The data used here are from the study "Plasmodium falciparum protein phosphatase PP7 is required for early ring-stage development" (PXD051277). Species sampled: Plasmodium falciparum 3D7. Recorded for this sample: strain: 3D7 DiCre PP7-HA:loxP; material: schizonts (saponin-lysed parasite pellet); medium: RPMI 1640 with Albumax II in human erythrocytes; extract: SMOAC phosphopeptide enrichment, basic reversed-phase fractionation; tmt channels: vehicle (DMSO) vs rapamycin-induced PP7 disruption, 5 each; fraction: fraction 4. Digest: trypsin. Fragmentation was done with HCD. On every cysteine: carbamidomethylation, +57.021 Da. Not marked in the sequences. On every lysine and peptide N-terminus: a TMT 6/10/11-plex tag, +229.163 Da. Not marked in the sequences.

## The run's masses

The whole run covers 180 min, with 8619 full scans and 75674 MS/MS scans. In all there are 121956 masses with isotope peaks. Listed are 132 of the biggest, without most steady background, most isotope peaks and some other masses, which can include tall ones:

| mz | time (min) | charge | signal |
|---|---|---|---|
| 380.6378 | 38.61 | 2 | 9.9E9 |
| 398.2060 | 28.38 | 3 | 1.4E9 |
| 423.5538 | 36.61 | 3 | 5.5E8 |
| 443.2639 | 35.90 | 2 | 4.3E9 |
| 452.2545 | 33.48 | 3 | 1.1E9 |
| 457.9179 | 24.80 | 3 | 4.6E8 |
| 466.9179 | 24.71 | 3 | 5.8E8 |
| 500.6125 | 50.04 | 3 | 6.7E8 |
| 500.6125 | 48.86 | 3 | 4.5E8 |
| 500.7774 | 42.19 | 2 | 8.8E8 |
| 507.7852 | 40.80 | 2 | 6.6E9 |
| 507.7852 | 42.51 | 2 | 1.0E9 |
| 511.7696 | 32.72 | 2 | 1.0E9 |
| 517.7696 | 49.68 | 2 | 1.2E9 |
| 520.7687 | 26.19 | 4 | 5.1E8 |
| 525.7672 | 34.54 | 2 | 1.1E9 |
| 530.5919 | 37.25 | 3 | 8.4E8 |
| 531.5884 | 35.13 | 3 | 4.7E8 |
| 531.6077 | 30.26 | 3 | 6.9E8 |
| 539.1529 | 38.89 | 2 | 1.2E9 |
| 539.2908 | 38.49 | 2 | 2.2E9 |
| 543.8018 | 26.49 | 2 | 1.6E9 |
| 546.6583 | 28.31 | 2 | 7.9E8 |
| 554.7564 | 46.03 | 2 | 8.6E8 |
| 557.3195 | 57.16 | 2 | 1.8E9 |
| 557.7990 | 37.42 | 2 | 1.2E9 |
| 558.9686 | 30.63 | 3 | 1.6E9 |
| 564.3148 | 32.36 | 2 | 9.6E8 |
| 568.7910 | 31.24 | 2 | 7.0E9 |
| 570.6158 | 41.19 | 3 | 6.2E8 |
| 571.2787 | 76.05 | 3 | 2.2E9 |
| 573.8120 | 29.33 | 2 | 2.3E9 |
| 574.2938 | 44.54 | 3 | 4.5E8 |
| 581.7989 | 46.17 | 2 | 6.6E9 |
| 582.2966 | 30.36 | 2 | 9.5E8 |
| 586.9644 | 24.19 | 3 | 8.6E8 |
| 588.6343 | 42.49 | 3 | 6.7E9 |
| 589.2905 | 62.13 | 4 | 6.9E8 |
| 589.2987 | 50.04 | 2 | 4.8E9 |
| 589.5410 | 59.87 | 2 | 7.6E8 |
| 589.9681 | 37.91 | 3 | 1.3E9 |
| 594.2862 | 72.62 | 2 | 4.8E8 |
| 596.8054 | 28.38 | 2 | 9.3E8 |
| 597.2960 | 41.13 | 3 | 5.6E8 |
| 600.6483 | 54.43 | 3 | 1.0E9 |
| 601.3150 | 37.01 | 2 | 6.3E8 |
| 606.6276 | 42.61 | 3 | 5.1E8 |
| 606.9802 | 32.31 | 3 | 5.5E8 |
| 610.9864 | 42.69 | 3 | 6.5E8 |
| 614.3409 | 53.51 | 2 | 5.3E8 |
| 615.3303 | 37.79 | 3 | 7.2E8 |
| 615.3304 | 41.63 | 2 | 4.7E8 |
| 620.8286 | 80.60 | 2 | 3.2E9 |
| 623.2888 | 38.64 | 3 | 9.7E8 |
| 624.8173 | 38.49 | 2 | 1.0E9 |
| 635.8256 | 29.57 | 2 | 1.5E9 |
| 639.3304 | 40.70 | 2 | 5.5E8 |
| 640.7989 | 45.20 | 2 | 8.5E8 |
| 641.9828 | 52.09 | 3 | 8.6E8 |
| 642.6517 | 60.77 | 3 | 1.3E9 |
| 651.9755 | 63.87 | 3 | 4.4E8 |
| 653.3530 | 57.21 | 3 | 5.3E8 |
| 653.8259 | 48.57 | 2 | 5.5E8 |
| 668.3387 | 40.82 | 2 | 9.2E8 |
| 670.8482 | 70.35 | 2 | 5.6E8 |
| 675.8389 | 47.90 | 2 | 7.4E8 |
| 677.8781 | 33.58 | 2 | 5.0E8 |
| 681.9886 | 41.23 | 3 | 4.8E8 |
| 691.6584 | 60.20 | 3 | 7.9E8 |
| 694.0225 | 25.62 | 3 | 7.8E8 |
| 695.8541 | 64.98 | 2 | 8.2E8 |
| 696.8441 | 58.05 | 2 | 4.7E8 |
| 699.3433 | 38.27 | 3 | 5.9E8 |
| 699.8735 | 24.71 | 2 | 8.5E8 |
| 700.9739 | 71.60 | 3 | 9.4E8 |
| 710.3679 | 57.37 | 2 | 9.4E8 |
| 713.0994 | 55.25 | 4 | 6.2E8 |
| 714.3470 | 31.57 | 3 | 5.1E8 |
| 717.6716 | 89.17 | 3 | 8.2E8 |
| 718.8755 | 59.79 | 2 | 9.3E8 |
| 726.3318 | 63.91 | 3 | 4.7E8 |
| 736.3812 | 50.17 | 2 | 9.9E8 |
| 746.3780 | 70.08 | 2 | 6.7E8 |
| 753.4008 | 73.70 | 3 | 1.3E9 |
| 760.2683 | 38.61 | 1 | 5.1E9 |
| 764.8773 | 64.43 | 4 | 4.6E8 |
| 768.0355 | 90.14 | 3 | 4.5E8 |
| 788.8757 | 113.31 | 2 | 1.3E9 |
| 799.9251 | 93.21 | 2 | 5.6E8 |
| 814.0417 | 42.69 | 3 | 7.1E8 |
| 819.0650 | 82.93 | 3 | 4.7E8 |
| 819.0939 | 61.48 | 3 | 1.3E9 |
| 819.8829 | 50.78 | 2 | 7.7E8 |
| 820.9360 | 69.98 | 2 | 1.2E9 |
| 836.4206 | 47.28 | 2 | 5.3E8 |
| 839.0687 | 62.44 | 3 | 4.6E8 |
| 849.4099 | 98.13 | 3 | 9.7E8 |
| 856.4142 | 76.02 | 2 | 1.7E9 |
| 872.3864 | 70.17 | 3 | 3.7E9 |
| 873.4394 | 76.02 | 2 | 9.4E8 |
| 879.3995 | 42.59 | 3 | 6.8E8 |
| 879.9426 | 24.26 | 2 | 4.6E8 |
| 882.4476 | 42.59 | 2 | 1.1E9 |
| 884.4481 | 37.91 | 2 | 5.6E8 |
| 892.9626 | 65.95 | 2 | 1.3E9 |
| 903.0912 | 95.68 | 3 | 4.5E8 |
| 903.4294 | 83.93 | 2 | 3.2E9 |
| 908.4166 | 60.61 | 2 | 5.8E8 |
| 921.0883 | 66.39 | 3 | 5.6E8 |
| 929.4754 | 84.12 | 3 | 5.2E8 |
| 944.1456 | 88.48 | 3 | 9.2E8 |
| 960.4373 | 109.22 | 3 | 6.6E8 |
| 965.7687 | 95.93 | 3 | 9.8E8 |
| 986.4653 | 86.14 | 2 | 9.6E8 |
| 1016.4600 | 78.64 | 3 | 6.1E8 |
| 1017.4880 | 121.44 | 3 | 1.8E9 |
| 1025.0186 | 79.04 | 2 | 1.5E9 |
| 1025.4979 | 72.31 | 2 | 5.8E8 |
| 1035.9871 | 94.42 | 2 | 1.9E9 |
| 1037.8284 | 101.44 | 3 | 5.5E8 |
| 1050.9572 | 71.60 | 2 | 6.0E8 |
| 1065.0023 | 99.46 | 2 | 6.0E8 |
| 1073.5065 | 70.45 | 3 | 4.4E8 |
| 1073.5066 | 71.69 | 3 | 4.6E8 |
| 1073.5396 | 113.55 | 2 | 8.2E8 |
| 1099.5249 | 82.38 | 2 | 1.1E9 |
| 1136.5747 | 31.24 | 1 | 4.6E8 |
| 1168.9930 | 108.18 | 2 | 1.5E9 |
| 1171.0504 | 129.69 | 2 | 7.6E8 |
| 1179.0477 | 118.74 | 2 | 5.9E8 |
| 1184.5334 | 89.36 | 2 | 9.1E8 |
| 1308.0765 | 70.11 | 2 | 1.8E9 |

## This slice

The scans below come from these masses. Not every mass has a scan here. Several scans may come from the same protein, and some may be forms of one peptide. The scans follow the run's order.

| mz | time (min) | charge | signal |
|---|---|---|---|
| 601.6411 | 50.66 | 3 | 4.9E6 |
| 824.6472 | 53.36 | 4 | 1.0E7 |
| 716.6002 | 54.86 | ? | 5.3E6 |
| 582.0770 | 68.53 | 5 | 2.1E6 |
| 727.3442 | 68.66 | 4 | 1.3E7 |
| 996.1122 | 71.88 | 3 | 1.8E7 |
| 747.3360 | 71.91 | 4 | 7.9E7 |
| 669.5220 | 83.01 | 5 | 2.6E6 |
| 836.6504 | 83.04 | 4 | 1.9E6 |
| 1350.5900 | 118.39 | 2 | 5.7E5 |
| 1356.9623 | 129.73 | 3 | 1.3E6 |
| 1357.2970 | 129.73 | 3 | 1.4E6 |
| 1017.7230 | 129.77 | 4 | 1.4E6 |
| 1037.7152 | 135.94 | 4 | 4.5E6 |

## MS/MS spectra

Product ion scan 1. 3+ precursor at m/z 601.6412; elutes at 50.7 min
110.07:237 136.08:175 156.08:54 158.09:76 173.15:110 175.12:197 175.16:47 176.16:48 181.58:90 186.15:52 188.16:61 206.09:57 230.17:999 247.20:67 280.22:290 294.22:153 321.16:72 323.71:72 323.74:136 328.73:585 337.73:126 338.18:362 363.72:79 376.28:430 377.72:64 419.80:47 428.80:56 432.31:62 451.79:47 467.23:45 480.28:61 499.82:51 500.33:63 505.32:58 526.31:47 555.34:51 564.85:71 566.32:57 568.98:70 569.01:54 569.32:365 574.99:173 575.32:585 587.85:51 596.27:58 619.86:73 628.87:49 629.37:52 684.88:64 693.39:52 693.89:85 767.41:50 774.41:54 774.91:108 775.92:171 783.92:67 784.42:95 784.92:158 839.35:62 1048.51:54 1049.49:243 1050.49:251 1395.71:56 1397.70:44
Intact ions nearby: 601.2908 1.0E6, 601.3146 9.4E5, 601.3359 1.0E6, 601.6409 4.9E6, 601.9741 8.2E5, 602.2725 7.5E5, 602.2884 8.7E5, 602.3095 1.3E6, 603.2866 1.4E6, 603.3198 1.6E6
Fragment matches:
- 175.12: y1
- 338.18: y2
- 467.23: y3
- 596.27: y4
- 839.35: y6
- 1049.49: y8
- 294.22: b1++
- 377.72: b2++
- 158.09: y1-NH3
- 321.16: y2-NH3
- 328.73: b2-H3PO4++
- 555.34: b6-H3PO4++
- 619.86: b7-H3PO4++
- 568.98: parent-H3PO4+++
- 136.08: imm(Y)
- 230.17: intact tag
- 1050.49: y8 isotope
Assignment: KS[+79.9663]PLNEEEYR
Estimated confidence: near certain
Protein: Uncharacterized protein (PF3D7_0609700, C6KSU4)

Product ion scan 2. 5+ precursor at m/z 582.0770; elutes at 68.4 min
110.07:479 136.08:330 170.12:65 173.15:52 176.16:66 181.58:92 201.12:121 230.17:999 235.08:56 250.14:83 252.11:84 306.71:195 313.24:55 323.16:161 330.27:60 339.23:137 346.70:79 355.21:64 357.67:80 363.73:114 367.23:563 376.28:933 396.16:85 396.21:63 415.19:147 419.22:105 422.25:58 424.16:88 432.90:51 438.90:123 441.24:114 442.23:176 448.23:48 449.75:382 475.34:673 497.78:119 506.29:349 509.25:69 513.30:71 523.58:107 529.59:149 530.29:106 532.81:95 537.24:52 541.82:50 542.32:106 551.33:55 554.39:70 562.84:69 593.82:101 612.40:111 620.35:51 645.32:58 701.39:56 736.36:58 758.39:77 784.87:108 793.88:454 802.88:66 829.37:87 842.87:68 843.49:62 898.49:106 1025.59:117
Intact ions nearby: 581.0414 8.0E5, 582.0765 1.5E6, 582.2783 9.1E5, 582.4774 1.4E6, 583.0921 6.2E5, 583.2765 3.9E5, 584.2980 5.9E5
Fragment matches:
- 376.28: y1
- 475.34: y2
- 612.40: y3
- 306.71: y3++
- 363.73: y4++
- 898.49: y6
- 449.75: y6++
- 506.29: y7++
- 562.84: y8++
- 620.35: y9++
- 367.23: b1
- 530.29: b2
- 645.32: b3
- 323.16: b3++
- 355.21: y4-NH3++
- 441.24: y6-NH3++
- 497.78: y7-NH3++
- 802.88: y12-H2O++
- 357.67: b4-H3PO4++
- 829.37: b5-H3PO4
- 415.19: b5-H3PO4++
- 593.82: b6-H3PO4++
- 842.87: b10-H3PO4++
- 339.23: a1
- 252.11: NH internal
- 424.16: GDNH internal
- 110.07: imm(H)
- 136.08: imm(Y)
- 230.17: intact tag
Assignment: HYDS[+79.9663]DKS[+79.9663]SEDIIGDNHVK
Estimated confidence: toss-up
Alternatives: HYDS[+79.9663]DKSS[+79.9663]EDIIGDNHVK - toss-up
The doubt is over which residue is modified.
Protein: Uncharacterized protein (PF3D7_0609700, C6KSU4)

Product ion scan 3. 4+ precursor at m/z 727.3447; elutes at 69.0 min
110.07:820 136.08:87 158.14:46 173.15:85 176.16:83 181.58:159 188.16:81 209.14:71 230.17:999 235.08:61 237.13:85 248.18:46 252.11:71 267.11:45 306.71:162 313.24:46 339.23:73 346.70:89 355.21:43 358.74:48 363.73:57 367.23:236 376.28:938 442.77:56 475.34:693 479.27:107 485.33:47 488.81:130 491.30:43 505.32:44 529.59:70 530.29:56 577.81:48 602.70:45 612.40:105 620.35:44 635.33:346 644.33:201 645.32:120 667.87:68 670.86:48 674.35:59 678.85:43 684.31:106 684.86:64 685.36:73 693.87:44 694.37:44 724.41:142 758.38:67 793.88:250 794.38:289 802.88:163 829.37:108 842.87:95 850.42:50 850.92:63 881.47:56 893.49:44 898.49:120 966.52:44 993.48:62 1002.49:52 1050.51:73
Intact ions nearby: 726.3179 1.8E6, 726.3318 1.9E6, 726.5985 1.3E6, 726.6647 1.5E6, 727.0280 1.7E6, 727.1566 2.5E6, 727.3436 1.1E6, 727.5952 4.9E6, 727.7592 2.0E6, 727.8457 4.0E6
Fragment matches:
- 376.28: y1
- 475.34: y2
- 612.40: y3
- 306.71: y3++
- 363.73: y4++
- 898.49: y6
- 620.35: y9++
- 367.23: b1
- 530.29: b2
- 645.32: b3
- 355.21: y4-NH3++
- 881.47: y6-NH3
- 802.88: y12-H2O++
- 829.37: b5-H3PO4
- 842.87: b10-H3PO4++
- 339.23: a1
- 209.14: HV-CO internal
- 237.13: HV internal
- 252.11: NH internal
- 110.07: imm(H)
- 136.08: imm(Y)
- 230.17: intact tag
Assignment: HYDS[+79.9663]DKS[+79.9663]SEDIIGDNHVK
Estimated confidence: long shot
Alternatives: HYDSDKS[+79.9663]S[+79.9663]EDIIGDNHVK - long shot; HYDS[+79.9663]DKSS[+79.9663]EDIIGDNHVK - long shot
The doubt is over which residue is modified.
Protein: Uncharacterized protein (PF3D7_0609700, C6KSU4)

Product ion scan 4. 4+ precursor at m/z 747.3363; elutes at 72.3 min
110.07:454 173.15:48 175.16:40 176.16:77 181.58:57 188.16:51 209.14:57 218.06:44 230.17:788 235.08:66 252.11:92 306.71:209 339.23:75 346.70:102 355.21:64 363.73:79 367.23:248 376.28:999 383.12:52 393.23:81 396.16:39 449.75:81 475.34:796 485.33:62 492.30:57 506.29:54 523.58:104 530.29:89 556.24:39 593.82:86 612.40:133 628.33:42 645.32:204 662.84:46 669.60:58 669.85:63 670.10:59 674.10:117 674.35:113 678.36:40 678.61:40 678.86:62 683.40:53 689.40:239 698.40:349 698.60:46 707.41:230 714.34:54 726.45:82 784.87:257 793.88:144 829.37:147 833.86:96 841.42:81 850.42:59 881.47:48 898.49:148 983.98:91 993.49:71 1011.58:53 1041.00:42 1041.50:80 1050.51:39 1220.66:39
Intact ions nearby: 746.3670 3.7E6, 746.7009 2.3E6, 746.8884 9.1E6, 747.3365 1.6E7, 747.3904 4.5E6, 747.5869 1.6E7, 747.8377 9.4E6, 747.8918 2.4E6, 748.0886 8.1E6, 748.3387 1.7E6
Fragment matches:
- 376.28: y1
- 475.34: y2
- 612.40: y3
- 306.71: y3++
- 726.45: y4
- 363.73: y4++
- 898.49: y6
- 449.75: y6++
- 1011.58: y7
- 506.29: y7++
- 367.23: b1
- 530.29: b2
- 645.32: b3
- 355.21: y4-NH3++
- 881.47: y6-NH3
- 714.34: b4-H3PO4
- 829.37: b5-H3PO4
- 593.82: b6-H3PO4++
- 339.23: a1
- 252.11: NH internal
- 110.07: imm(H)
- 230.17: intact tag
Assignment: HYDS[+79.9663]DKS[+79.9663]S[+79.9663]EDIIGDNHVK
Estimated confidence: near certain
Protein: Uncharacterized protein (PF3D7_0609700, C6KSU4)

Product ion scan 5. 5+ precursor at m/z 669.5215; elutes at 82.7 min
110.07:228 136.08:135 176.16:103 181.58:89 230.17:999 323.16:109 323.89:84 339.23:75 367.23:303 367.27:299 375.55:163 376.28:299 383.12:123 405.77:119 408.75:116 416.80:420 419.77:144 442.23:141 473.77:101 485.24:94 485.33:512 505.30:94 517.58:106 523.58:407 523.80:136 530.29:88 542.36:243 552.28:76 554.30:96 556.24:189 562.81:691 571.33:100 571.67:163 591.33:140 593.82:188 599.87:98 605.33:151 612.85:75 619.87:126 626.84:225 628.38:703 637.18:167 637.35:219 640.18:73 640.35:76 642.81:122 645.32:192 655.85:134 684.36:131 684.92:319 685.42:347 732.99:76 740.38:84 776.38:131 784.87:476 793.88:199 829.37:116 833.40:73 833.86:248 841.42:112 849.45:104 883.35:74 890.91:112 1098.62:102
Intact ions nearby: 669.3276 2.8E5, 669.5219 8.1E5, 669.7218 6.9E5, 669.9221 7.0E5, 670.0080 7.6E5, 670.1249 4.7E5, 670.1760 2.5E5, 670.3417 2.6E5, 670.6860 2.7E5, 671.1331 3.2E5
Relative to scan 4, this peptide measures about 357.26 Da heavier. The peaks in common include scan 4's b1, b2, b3 and y1. Moved by the same mass, divided by the ion's charge: that scan's y3++ to 485.33 (y4++ here), y4++ to 542.36 (y5++ here), y6++ to 628.38 (y7++ here), y7++ to 684.92 (y8++ here).
Fragment matches:
- 376.28: y1
- 367.27: y2++
- 416.80: y3++
- 485.33: y4++
- 323.89: y4+++
- 542.36: y5++
- 599.87: y6++
- 628.38: y7++
- 684.92: y8++
- 367.23: b1
- 530.29: b2
- 645.32: b3
- 323.16: b3++
- 642.81: b6++
- 619.87: y7-NH3++
- 829.37: b5-H3PO4
- 593.82: b6-H3PO4++
- 339.23: a1
- 110.07: imm(H)
- 136.08: imm(Y)
- 230.17: intact tag
- 685.42: y8++ isotope
Assignment: HYDS[+79.9663]DKS[+79.9663]S[+79.9663]EDIIGDNHVKK
Estimated confidence: near certain
Protein: Uncharacterized protein (PF3D7_0609700, C6KSU4)

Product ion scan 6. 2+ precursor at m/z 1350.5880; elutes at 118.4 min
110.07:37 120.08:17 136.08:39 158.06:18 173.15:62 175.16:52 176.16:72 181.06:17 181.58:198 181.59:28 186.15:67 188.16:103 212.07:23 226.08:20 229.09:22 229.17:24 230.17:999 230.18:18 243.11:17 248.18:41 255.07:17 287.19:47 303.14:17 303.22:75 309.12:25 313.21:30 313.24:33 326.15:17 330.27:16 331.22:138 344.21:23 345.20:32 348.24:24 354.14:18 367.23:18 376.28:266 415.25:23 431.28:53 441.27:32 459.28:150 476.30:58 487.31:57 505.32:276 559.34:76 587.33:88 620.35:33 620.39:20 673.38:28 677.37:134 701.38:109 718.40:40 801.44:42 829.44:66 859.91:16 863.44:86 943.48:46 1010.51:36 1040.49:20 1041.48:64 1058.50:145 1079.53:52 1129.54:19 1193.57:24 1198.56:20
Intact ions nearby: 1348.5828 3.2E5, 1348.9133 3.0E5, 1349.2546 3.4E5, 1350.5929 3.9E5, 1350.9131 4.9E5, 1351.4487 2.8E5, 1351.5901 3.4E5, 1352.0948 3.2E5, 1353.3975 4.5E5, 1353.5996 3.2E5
Fragment matches:
- 376.28: y1
- 505.32: y2
- 620.35: y3
- 677.37: y4
- 863.44: y5
- 1010.51: y6
- 331.22: b1
- 459.28: b2
- 587.33: b3
- 701.38: b4
- 829.44: b5
- 943.48: b6
- 1058.50: b7
- 1129.54: b8
- 487.31: y2-H2O
- 1079.53: y7-H3PO4
- 1193.57: y8-H3PO4
- 441.27: b2-H2O
- 1040.49: b7-H2O
- 1041.48: b7-NH3
- 1198.56: b9-H3PO4
- 303.22: a1
- 431.28: a2
- 559.34: a3
- 673.38: a4
- 801.44: a5
- 243.11: QN internal
- 120.08: imm(F)
- 230.17: intact tag
Assignment: TQQNQNDAS[+79.9663]LNS[+79.9663]FWGDEK
Estimated confidence: near certain
Protein: Uncharacterized protein (PF3D7_0609700, C6KSU4)

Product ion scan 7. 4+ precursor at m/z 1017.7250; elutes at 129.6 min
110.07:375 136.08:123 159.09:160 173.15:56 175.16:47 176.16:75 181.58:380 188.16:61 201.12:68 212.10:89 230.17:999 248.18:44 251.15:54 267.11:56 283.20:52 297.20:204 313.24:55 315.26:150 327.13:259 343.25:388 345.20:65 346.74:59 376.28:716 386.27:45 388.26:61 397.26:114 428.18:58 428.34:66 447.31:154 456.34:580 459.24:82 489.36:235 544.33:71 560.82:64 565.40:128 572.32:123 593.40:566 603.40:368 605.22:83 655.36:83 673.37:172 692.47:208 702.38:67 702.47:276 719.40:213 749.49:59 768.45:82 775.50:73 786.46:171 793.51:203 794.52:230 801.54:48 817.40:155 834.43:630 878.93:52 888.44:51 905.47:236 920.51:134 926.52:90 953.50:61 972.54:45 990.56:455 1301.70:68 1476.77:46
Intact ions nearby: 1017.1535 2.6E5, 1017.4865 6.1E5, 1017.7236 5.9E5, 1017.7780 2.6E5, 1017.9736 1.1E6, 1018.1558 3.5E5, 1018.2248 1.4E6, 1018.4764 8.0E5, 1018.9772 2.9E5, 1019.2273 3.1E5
Fragment matches:
- 376.28: y1
- 489.36: y2
- 603.40: y3
- 702.47: y4
- 801.54: y5
- 343.25: b1
- 456.34: b2
- 593.40: b3
- 297.20: b3++
- 692.47: b4
- 346.74: b4++
- 793.51: b5
- 397.26: b5++
- 775.50: b5-H2O
- 388.26: b5-H2O++
- 315.26: a1
- 428.34: a2
- 565.40: a3
- 201.12: VT internal
- 212.10: PN internal
- 251.15: IH internal
- 267.11: EH internal
- 327.13: PND internal
- 428.18: TPND internal
- 110.07: imm(H)
- 136.08: imm(Y)
- 230.17: intact tag
Assignment: IIHVTPNDY[+79.9663]DEGDGYVEHIYSDGSNS[+79.9663]VVNIK
Estimated confidence: long shot
Alternatives: IIHVTPNDY[+79.9663]DEGDGY[+79.9663]VEHIYSDGSNSVVNIK - long shot; IIHVTPNDY[+79.9663]DEGDGYVEHIYS[+79.9663]DGSNSVVNIK - long shot; IIHVTPNDY[+79.9663]DEGDGYVEHIY[+79.9663]SDGSNSVVNIK - long shot
The doubt is over which residue is modified.
Protein: Uncharacterized protein (PF3D7_0609700, C6KSU4), if the peptide is right

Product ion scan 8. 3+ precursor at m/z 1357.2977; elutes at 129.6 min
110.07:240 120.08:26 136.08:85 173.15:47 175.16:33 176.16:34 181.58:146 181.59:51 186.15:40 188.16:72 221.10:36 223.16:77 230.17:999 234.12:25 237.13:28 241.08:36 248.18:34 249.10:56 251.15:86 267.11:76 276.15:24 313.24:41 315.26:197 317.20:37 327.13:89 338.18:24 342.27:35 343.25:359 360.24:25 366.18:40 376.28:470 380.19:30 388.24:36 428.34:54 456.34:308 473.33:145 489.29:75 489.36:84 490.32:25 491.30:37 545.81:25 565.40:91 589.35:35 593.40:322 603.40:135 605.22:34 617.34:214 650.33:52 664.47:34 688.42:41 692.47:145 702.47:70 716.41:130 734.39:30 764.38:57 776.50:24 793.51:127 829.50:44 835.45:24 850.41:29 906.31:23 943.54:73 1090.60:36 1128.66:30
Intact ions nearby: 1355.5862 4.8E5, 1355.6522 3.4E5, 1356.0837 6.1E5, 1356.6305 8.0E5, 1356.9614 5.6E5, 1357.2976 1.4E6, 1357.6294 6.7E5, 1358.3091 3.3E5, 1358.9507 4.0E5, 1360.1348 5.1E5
Fragment matches:
- 376.28: y1
- 489.36: y2
- 603.40: y3
- 702.47: y4
- 343.25: b1
- 456.34: b2
- 593.40: b3
- 692.47: b4
- 793.51: b5
- 1128.66: y9-H3PO4
- 315.26: a1
- 428.34: a2
- 565.40: a3
- 664.47: a4
- 223.16: IH-CO internal
- 237.13: HV internal
- 249.10: EH-H2O internal
- 251.15: IH internal
- 267.11: EH internal
- 327.13: PND internal
- 338.18: HVT internal
- 366.18: VEH internal
- 380.19: EHI internal
- 110.07: imm(H)
- 136.08: imm(Y)
- 230.17: intact tag
Assignment: IIHVTPNDY[+79.9663]DEGDGYVEHIYSDGSNS[+79.9663]VVNIK picked at isotope +2
Estimated confidence: long shot
Alternatives: IIHVTPNDY[+79.9663]DEGDGYVEHIYSDGS[+79.9663]NSVVNIK picked at isotope +2 - long shot; IIHVTPNDYDEGDGYVEHIYS[+79.9663]DGSNS[+79.9663]VVNIK picked at isotope +2 - long shot; IIHVTPNDYDEGDGYVEHIYS[+79.9663]DGS[+79.9663]NSVVNIK picked at isotope +2 - long shot
The doubt is over which residue is modified.
Protein: Uncharacterized protein (PF3D7_0609700, C6KSU4), if the peptide is right

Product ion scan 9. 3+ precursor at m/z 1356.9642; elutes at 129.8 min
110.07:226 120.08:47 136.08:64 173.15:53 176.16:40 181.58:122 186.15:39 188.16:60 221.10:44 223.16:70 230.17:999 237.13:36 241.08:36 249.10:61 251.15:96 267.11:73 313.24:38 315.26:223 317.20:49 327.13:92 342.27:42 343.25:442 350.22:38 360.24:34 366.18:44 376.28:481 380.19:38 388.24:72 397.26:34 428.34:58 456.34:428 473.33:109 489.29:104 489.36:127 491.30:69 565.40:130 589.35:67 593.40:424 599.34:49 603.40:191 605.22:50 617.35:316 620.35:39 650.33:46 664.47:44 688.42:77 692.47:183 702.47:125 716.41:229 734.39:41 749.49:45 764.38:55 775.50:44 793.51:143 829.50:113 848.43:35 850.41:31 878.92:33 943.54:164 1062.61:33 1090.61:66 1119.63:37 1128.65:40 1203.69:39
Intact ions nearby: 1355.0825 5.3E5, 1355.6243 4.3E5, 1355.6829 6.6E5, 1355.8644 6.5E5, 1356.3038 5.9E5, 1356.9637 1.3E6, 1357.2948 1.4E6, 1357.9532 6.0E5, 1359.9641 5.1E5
Fragment matches:
- 376.28: y1
- 489.36: y2
- 603.40: y3
- 702.47: y4
- 343.25: b1
- 456.34: b2
- 593.40: b3
- 692.47: b4
- 793.51: b5
- 397.26: b5++
- 1119.63: b8
- 1128.65: y9-H3PO4
- 775.50: b5-H2O
- 315.26: a1
- 428.34: a2
- 565.40: a3
- 664.47: a4
- 223.16: IH-CO internal
- 237.13: HV internal
- 249.10: EH-H2O internal
- 251.15: IH internal
- 267.11: EH internal
- 327.13: PND internal
- 350.22: IHV internal
- 366.18: VEH internal
- 380.19: EHI internal
- 110.07: imm(H)
- 136.08: imm(Y)
- 230.17: intact tag
Assignment: IIHVTPNDY[+79.9663]DEGDGYVEHIYSDGSNS[+79.9663]VVNIK picked at isotope +1
Estimated confidence: long shot
Alternatives: IIHVTPNDY[+79.9663]DEGDGYVEHIYSDGS[+79.9663]NSVVNIK picked at isotope +1 - long shot; IIHVTPNDYDEGDGYVEHIYS[+79.9663]DGSNS[+79.9663]VVNIK picked at isotope +1 - long shot; IIHVTPNDYDEGDGYVEHIYS[+79.9663]DGS[+79.9663]NSVVNIK picked at isotope +1 - long shot
The doubt is over which residue is modified.
Protein: Uncharacterized protein (PF3D7_0609700, C6KSU4), if the peptide is right

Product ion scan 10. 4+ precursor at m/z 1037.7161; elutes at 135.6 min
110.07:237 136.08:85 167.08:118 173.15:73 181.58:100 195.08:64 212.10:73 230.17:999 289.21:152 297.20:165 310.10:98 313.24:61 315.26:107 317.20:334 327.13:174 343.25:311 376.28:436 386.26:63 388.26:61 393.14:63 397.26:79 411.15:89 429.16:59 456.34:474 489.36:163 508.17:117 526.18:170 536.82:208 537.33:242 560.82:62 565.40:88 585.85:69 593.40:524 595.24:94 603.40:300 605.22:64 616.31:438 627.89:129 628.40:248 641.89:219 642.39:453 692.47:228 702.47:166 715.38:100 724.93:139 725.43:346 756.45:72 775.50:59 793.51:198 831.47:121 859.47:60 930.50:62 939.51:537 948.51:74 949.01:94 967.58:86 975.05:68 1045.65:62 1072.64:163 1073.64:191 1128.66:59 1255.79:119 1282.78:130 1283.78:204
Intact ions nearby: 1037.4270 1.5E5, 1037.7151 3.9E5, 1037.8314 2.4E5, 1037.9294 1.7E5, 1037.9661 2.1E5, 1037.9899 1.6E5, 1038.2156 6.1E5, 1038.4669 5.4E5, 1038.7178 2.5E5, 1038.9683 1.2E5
Fragment matches:
- 376.28: y1
- 489.36: y2
- 603.40: y3
- 702.47: y4
- 343.25: b1
- 456.34: b2
- 593.40: b3
- 297.20: b3++
- 692.47: b4
- 793.51: b5
- 397.26: b5++
- 1128.66: y9-H3PO4
- 775.50: b5-H2O
- 388.26: b5-H2O++
- 315.26: a1
- 565.40: a3
- 327.13: PND internal
- 393.14: GDGY internal
- 110.07: imm(H)
- 136.08: imm(Y)
- 230.17: intact tag
Assignment: IIHVTPNDY[+79.9663]DEGDGYVEHIYS[+79.9663]DGSNS[+79.9663]VVNIK
Estimated confidence: long shot
Alternatives: IIHVTPNDY[+79.9663]DEGDGYVEHIYS[+79.9663]DGS[+79.9663]NSVVNIK - long shot; IIHVTPNDY[+79.9663]DEGDGYVEHIY[+79.9663]SDGSNS[+79.9663]VVNIK - long shot; IIHVTPNDY[+79.9663]DEGDGY[+79.9663]VEHIYSDGSNS[+79.9663]VVNIK - long shot
The doubt is over which residue is modified.
Protein: Uncharacterized protein (PF3D7_0609700, C6KSU4), if the peptide is right

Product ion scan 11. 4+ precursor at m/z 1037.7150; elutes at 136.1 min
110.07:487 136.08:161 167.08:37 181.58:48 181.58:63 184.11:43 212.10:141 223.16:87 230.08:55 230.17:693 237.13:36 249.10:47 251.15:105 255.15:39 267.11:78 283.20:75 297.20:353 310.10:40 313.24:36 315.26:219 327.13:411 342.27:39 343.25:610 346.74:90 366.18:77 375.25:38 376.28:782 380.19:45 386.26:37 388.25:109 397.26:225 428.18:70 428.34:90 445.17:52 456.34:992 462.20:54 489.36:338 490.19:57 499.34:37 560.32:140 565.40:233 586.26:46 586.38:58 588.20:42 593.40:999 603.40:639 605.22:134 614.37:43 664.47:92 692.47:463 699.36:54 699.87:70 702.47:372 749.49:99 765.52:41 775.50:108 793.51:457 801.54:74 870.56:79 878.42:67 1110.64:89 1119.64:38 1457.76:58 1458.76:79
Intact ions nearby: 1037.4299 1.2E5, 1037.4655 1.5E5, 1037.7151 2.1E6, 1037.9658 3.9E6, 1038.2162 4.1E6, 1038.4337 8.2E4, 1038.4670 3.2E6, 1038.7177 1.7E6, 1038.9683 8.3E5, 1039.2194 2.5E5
Fragment matches:
- 376.28: y1
- 489.36: y2
- 603.40: y3
- 702.47: y4
- 801.54: y5
- 343.25: b1
- 456.34: b2
- 593.40: b3
- 297.20: b3++
- 692.47: b4
- 346.74: b4++
- 793.51: b5
- 397.26: b5++
- 1119.64: b8
- 560.32: b8++
- 699.36: b10++
- 878.42: b14++
- 586.38: y3-NH3
- 870.56: y6-H3PO4
- 775.50: b5-H2O
- 388.25: b5-H2O++
- 315.26: a1
- 428.34: a2
- 565.40: a3
- 664.47: a4
- 765.52: a5
- 184.11: PN-CO internal
- 212.10: PN internal
- 223.16: IH-CO internal
- 230.08: ND internal
- 237.13: HV internal
- 249.10: EH-H2O internal
- 251.15: IH internal
- 267.11: EH internal
- 327.13: PND internal
- 366.18: VEH internal
- 380.19: EHI internal
- 428.18: TPND internal
- 490.19: PNDY internal
- 605.22: PNDYD internal
- 110.07: imm(H)
- 136.08: imm(Y)
- 230.17: intact tag
- 699.87: b10++ isotope
Assignment: IIHVTPNDYDEGDGYVEHIYS[+79.9663]DGS[+79.9663]NS[+79.9663]VVNIK
Estimated confidence: long shot
Alternatives: IIHVTPNDYDEGDGYVEHIY[+79.9663]S[+79.9663]DGSNS[+79.9663]VVNIK - long shot; IIHVTPNDYDEGDGY[+79.9663]VEHIYS[+79.9663]DGSNS[+79.9663]VVNIK - long shot; IIHVTPNDYDEGDGYVEHIY[+79.9663]SDGS[+79.9663]NS[+79.9663]VVNIK - long shot
The doubt is over which residue is modified.
Protein: Uncharacterized protein (PF3D7_0609700, C6KSU4), if the peptide is right

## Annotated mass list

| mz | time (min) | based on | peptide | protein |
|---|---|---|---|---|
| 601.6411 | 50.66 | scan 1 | KS[+79.9663]PLNEEEYR | Uncharacterized protein (C6KSU4) |
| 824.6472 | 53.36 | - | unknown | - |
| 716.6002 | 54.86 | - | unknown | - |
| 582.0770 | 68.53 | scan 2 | HYDS[+79.9663]DKS[+79.9663]SEDIIGDNHVK (site uncertain) | Uncharacterized protein (C6KSU4) |
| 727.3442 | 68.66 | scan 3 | HYDS[+79.9663]DKS[+79.9663]SEDIIGDNHVK (site uncertain) | Uncharacterized protein (C6KSU4) |
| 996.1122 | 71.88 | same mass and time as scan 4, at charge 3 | HYDS[+79.9663]DKS[+79.9663]S[+79.9663]EDIIGDNHVK | Uncharacterized protein (C6KSU4) |
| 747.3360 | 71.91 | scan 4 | HYDS[+79.9663]DKS[+79.9663]S[+79.9663]EDIIGDNHVK | Uncharacterized protein (C6KSU4) |
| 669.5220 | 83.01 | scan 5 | HYDS[+79.9663]DKS[+79.9663]S[+79.9663]EDIIGDNHVKK | Uncharacterized protein (C6KSU4) |
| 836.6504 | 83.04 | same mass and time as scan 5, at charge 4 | HYDS[+79.9663]DKS[+79.9663]S[+79.9663]EDIIGDNHVKK | Uncharacterized protein (C6KSU4) |
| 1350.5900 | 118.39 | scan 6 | TQQNQNDAS[+79.9663]LNS[+79.9663]FWGDEK | Uncharacterized protein (C6KSU4) |
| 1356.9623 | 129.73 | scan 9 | IIHVTPNDY[+79.9663]DEGDGYVEHIYSDGSNS[+79.9663]VVNIK picked at isotope +1 (only a guess) | Uncharacterized protein (C6KSU4), if the peptide is right |
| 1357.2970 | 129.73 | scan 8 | IIHVTPNDY[+79.9663]DEGDGYVEHIYSDGSNS[+79.9663]VVNIK picked at isotope +2 (only a guess) | Uncharacterized protein (C6KSU4), if the peptide is right |
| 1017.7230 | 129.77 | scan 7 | IIHVTPNDY[+79.9663]DEGDGYVEHIYSDGSNS[+79.9663]VVNIK (only a guess) | Uncharacterized protein (C6KSU4), if the peptide is right |
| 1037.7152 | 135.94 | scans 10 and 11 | IIHVTPNDYDEGDGYVEHIYS[+79.9663]DGS[+79.9663]NS[+79.9663]VVNIK (only a guess) | Uncharacterized protein (C6KSU4), if the peptide is right |

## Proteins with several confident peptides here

- Scans 1, 2, 3, 4, 5 and 6: 4 peptides of Uncharacterized protein (PF3D7_0609700, C6KSU4). These scans cover residues 915-932 and 1002-1029 of its 1901 residues. Scans 7, 8, 9, 10 and 11 may belong here too.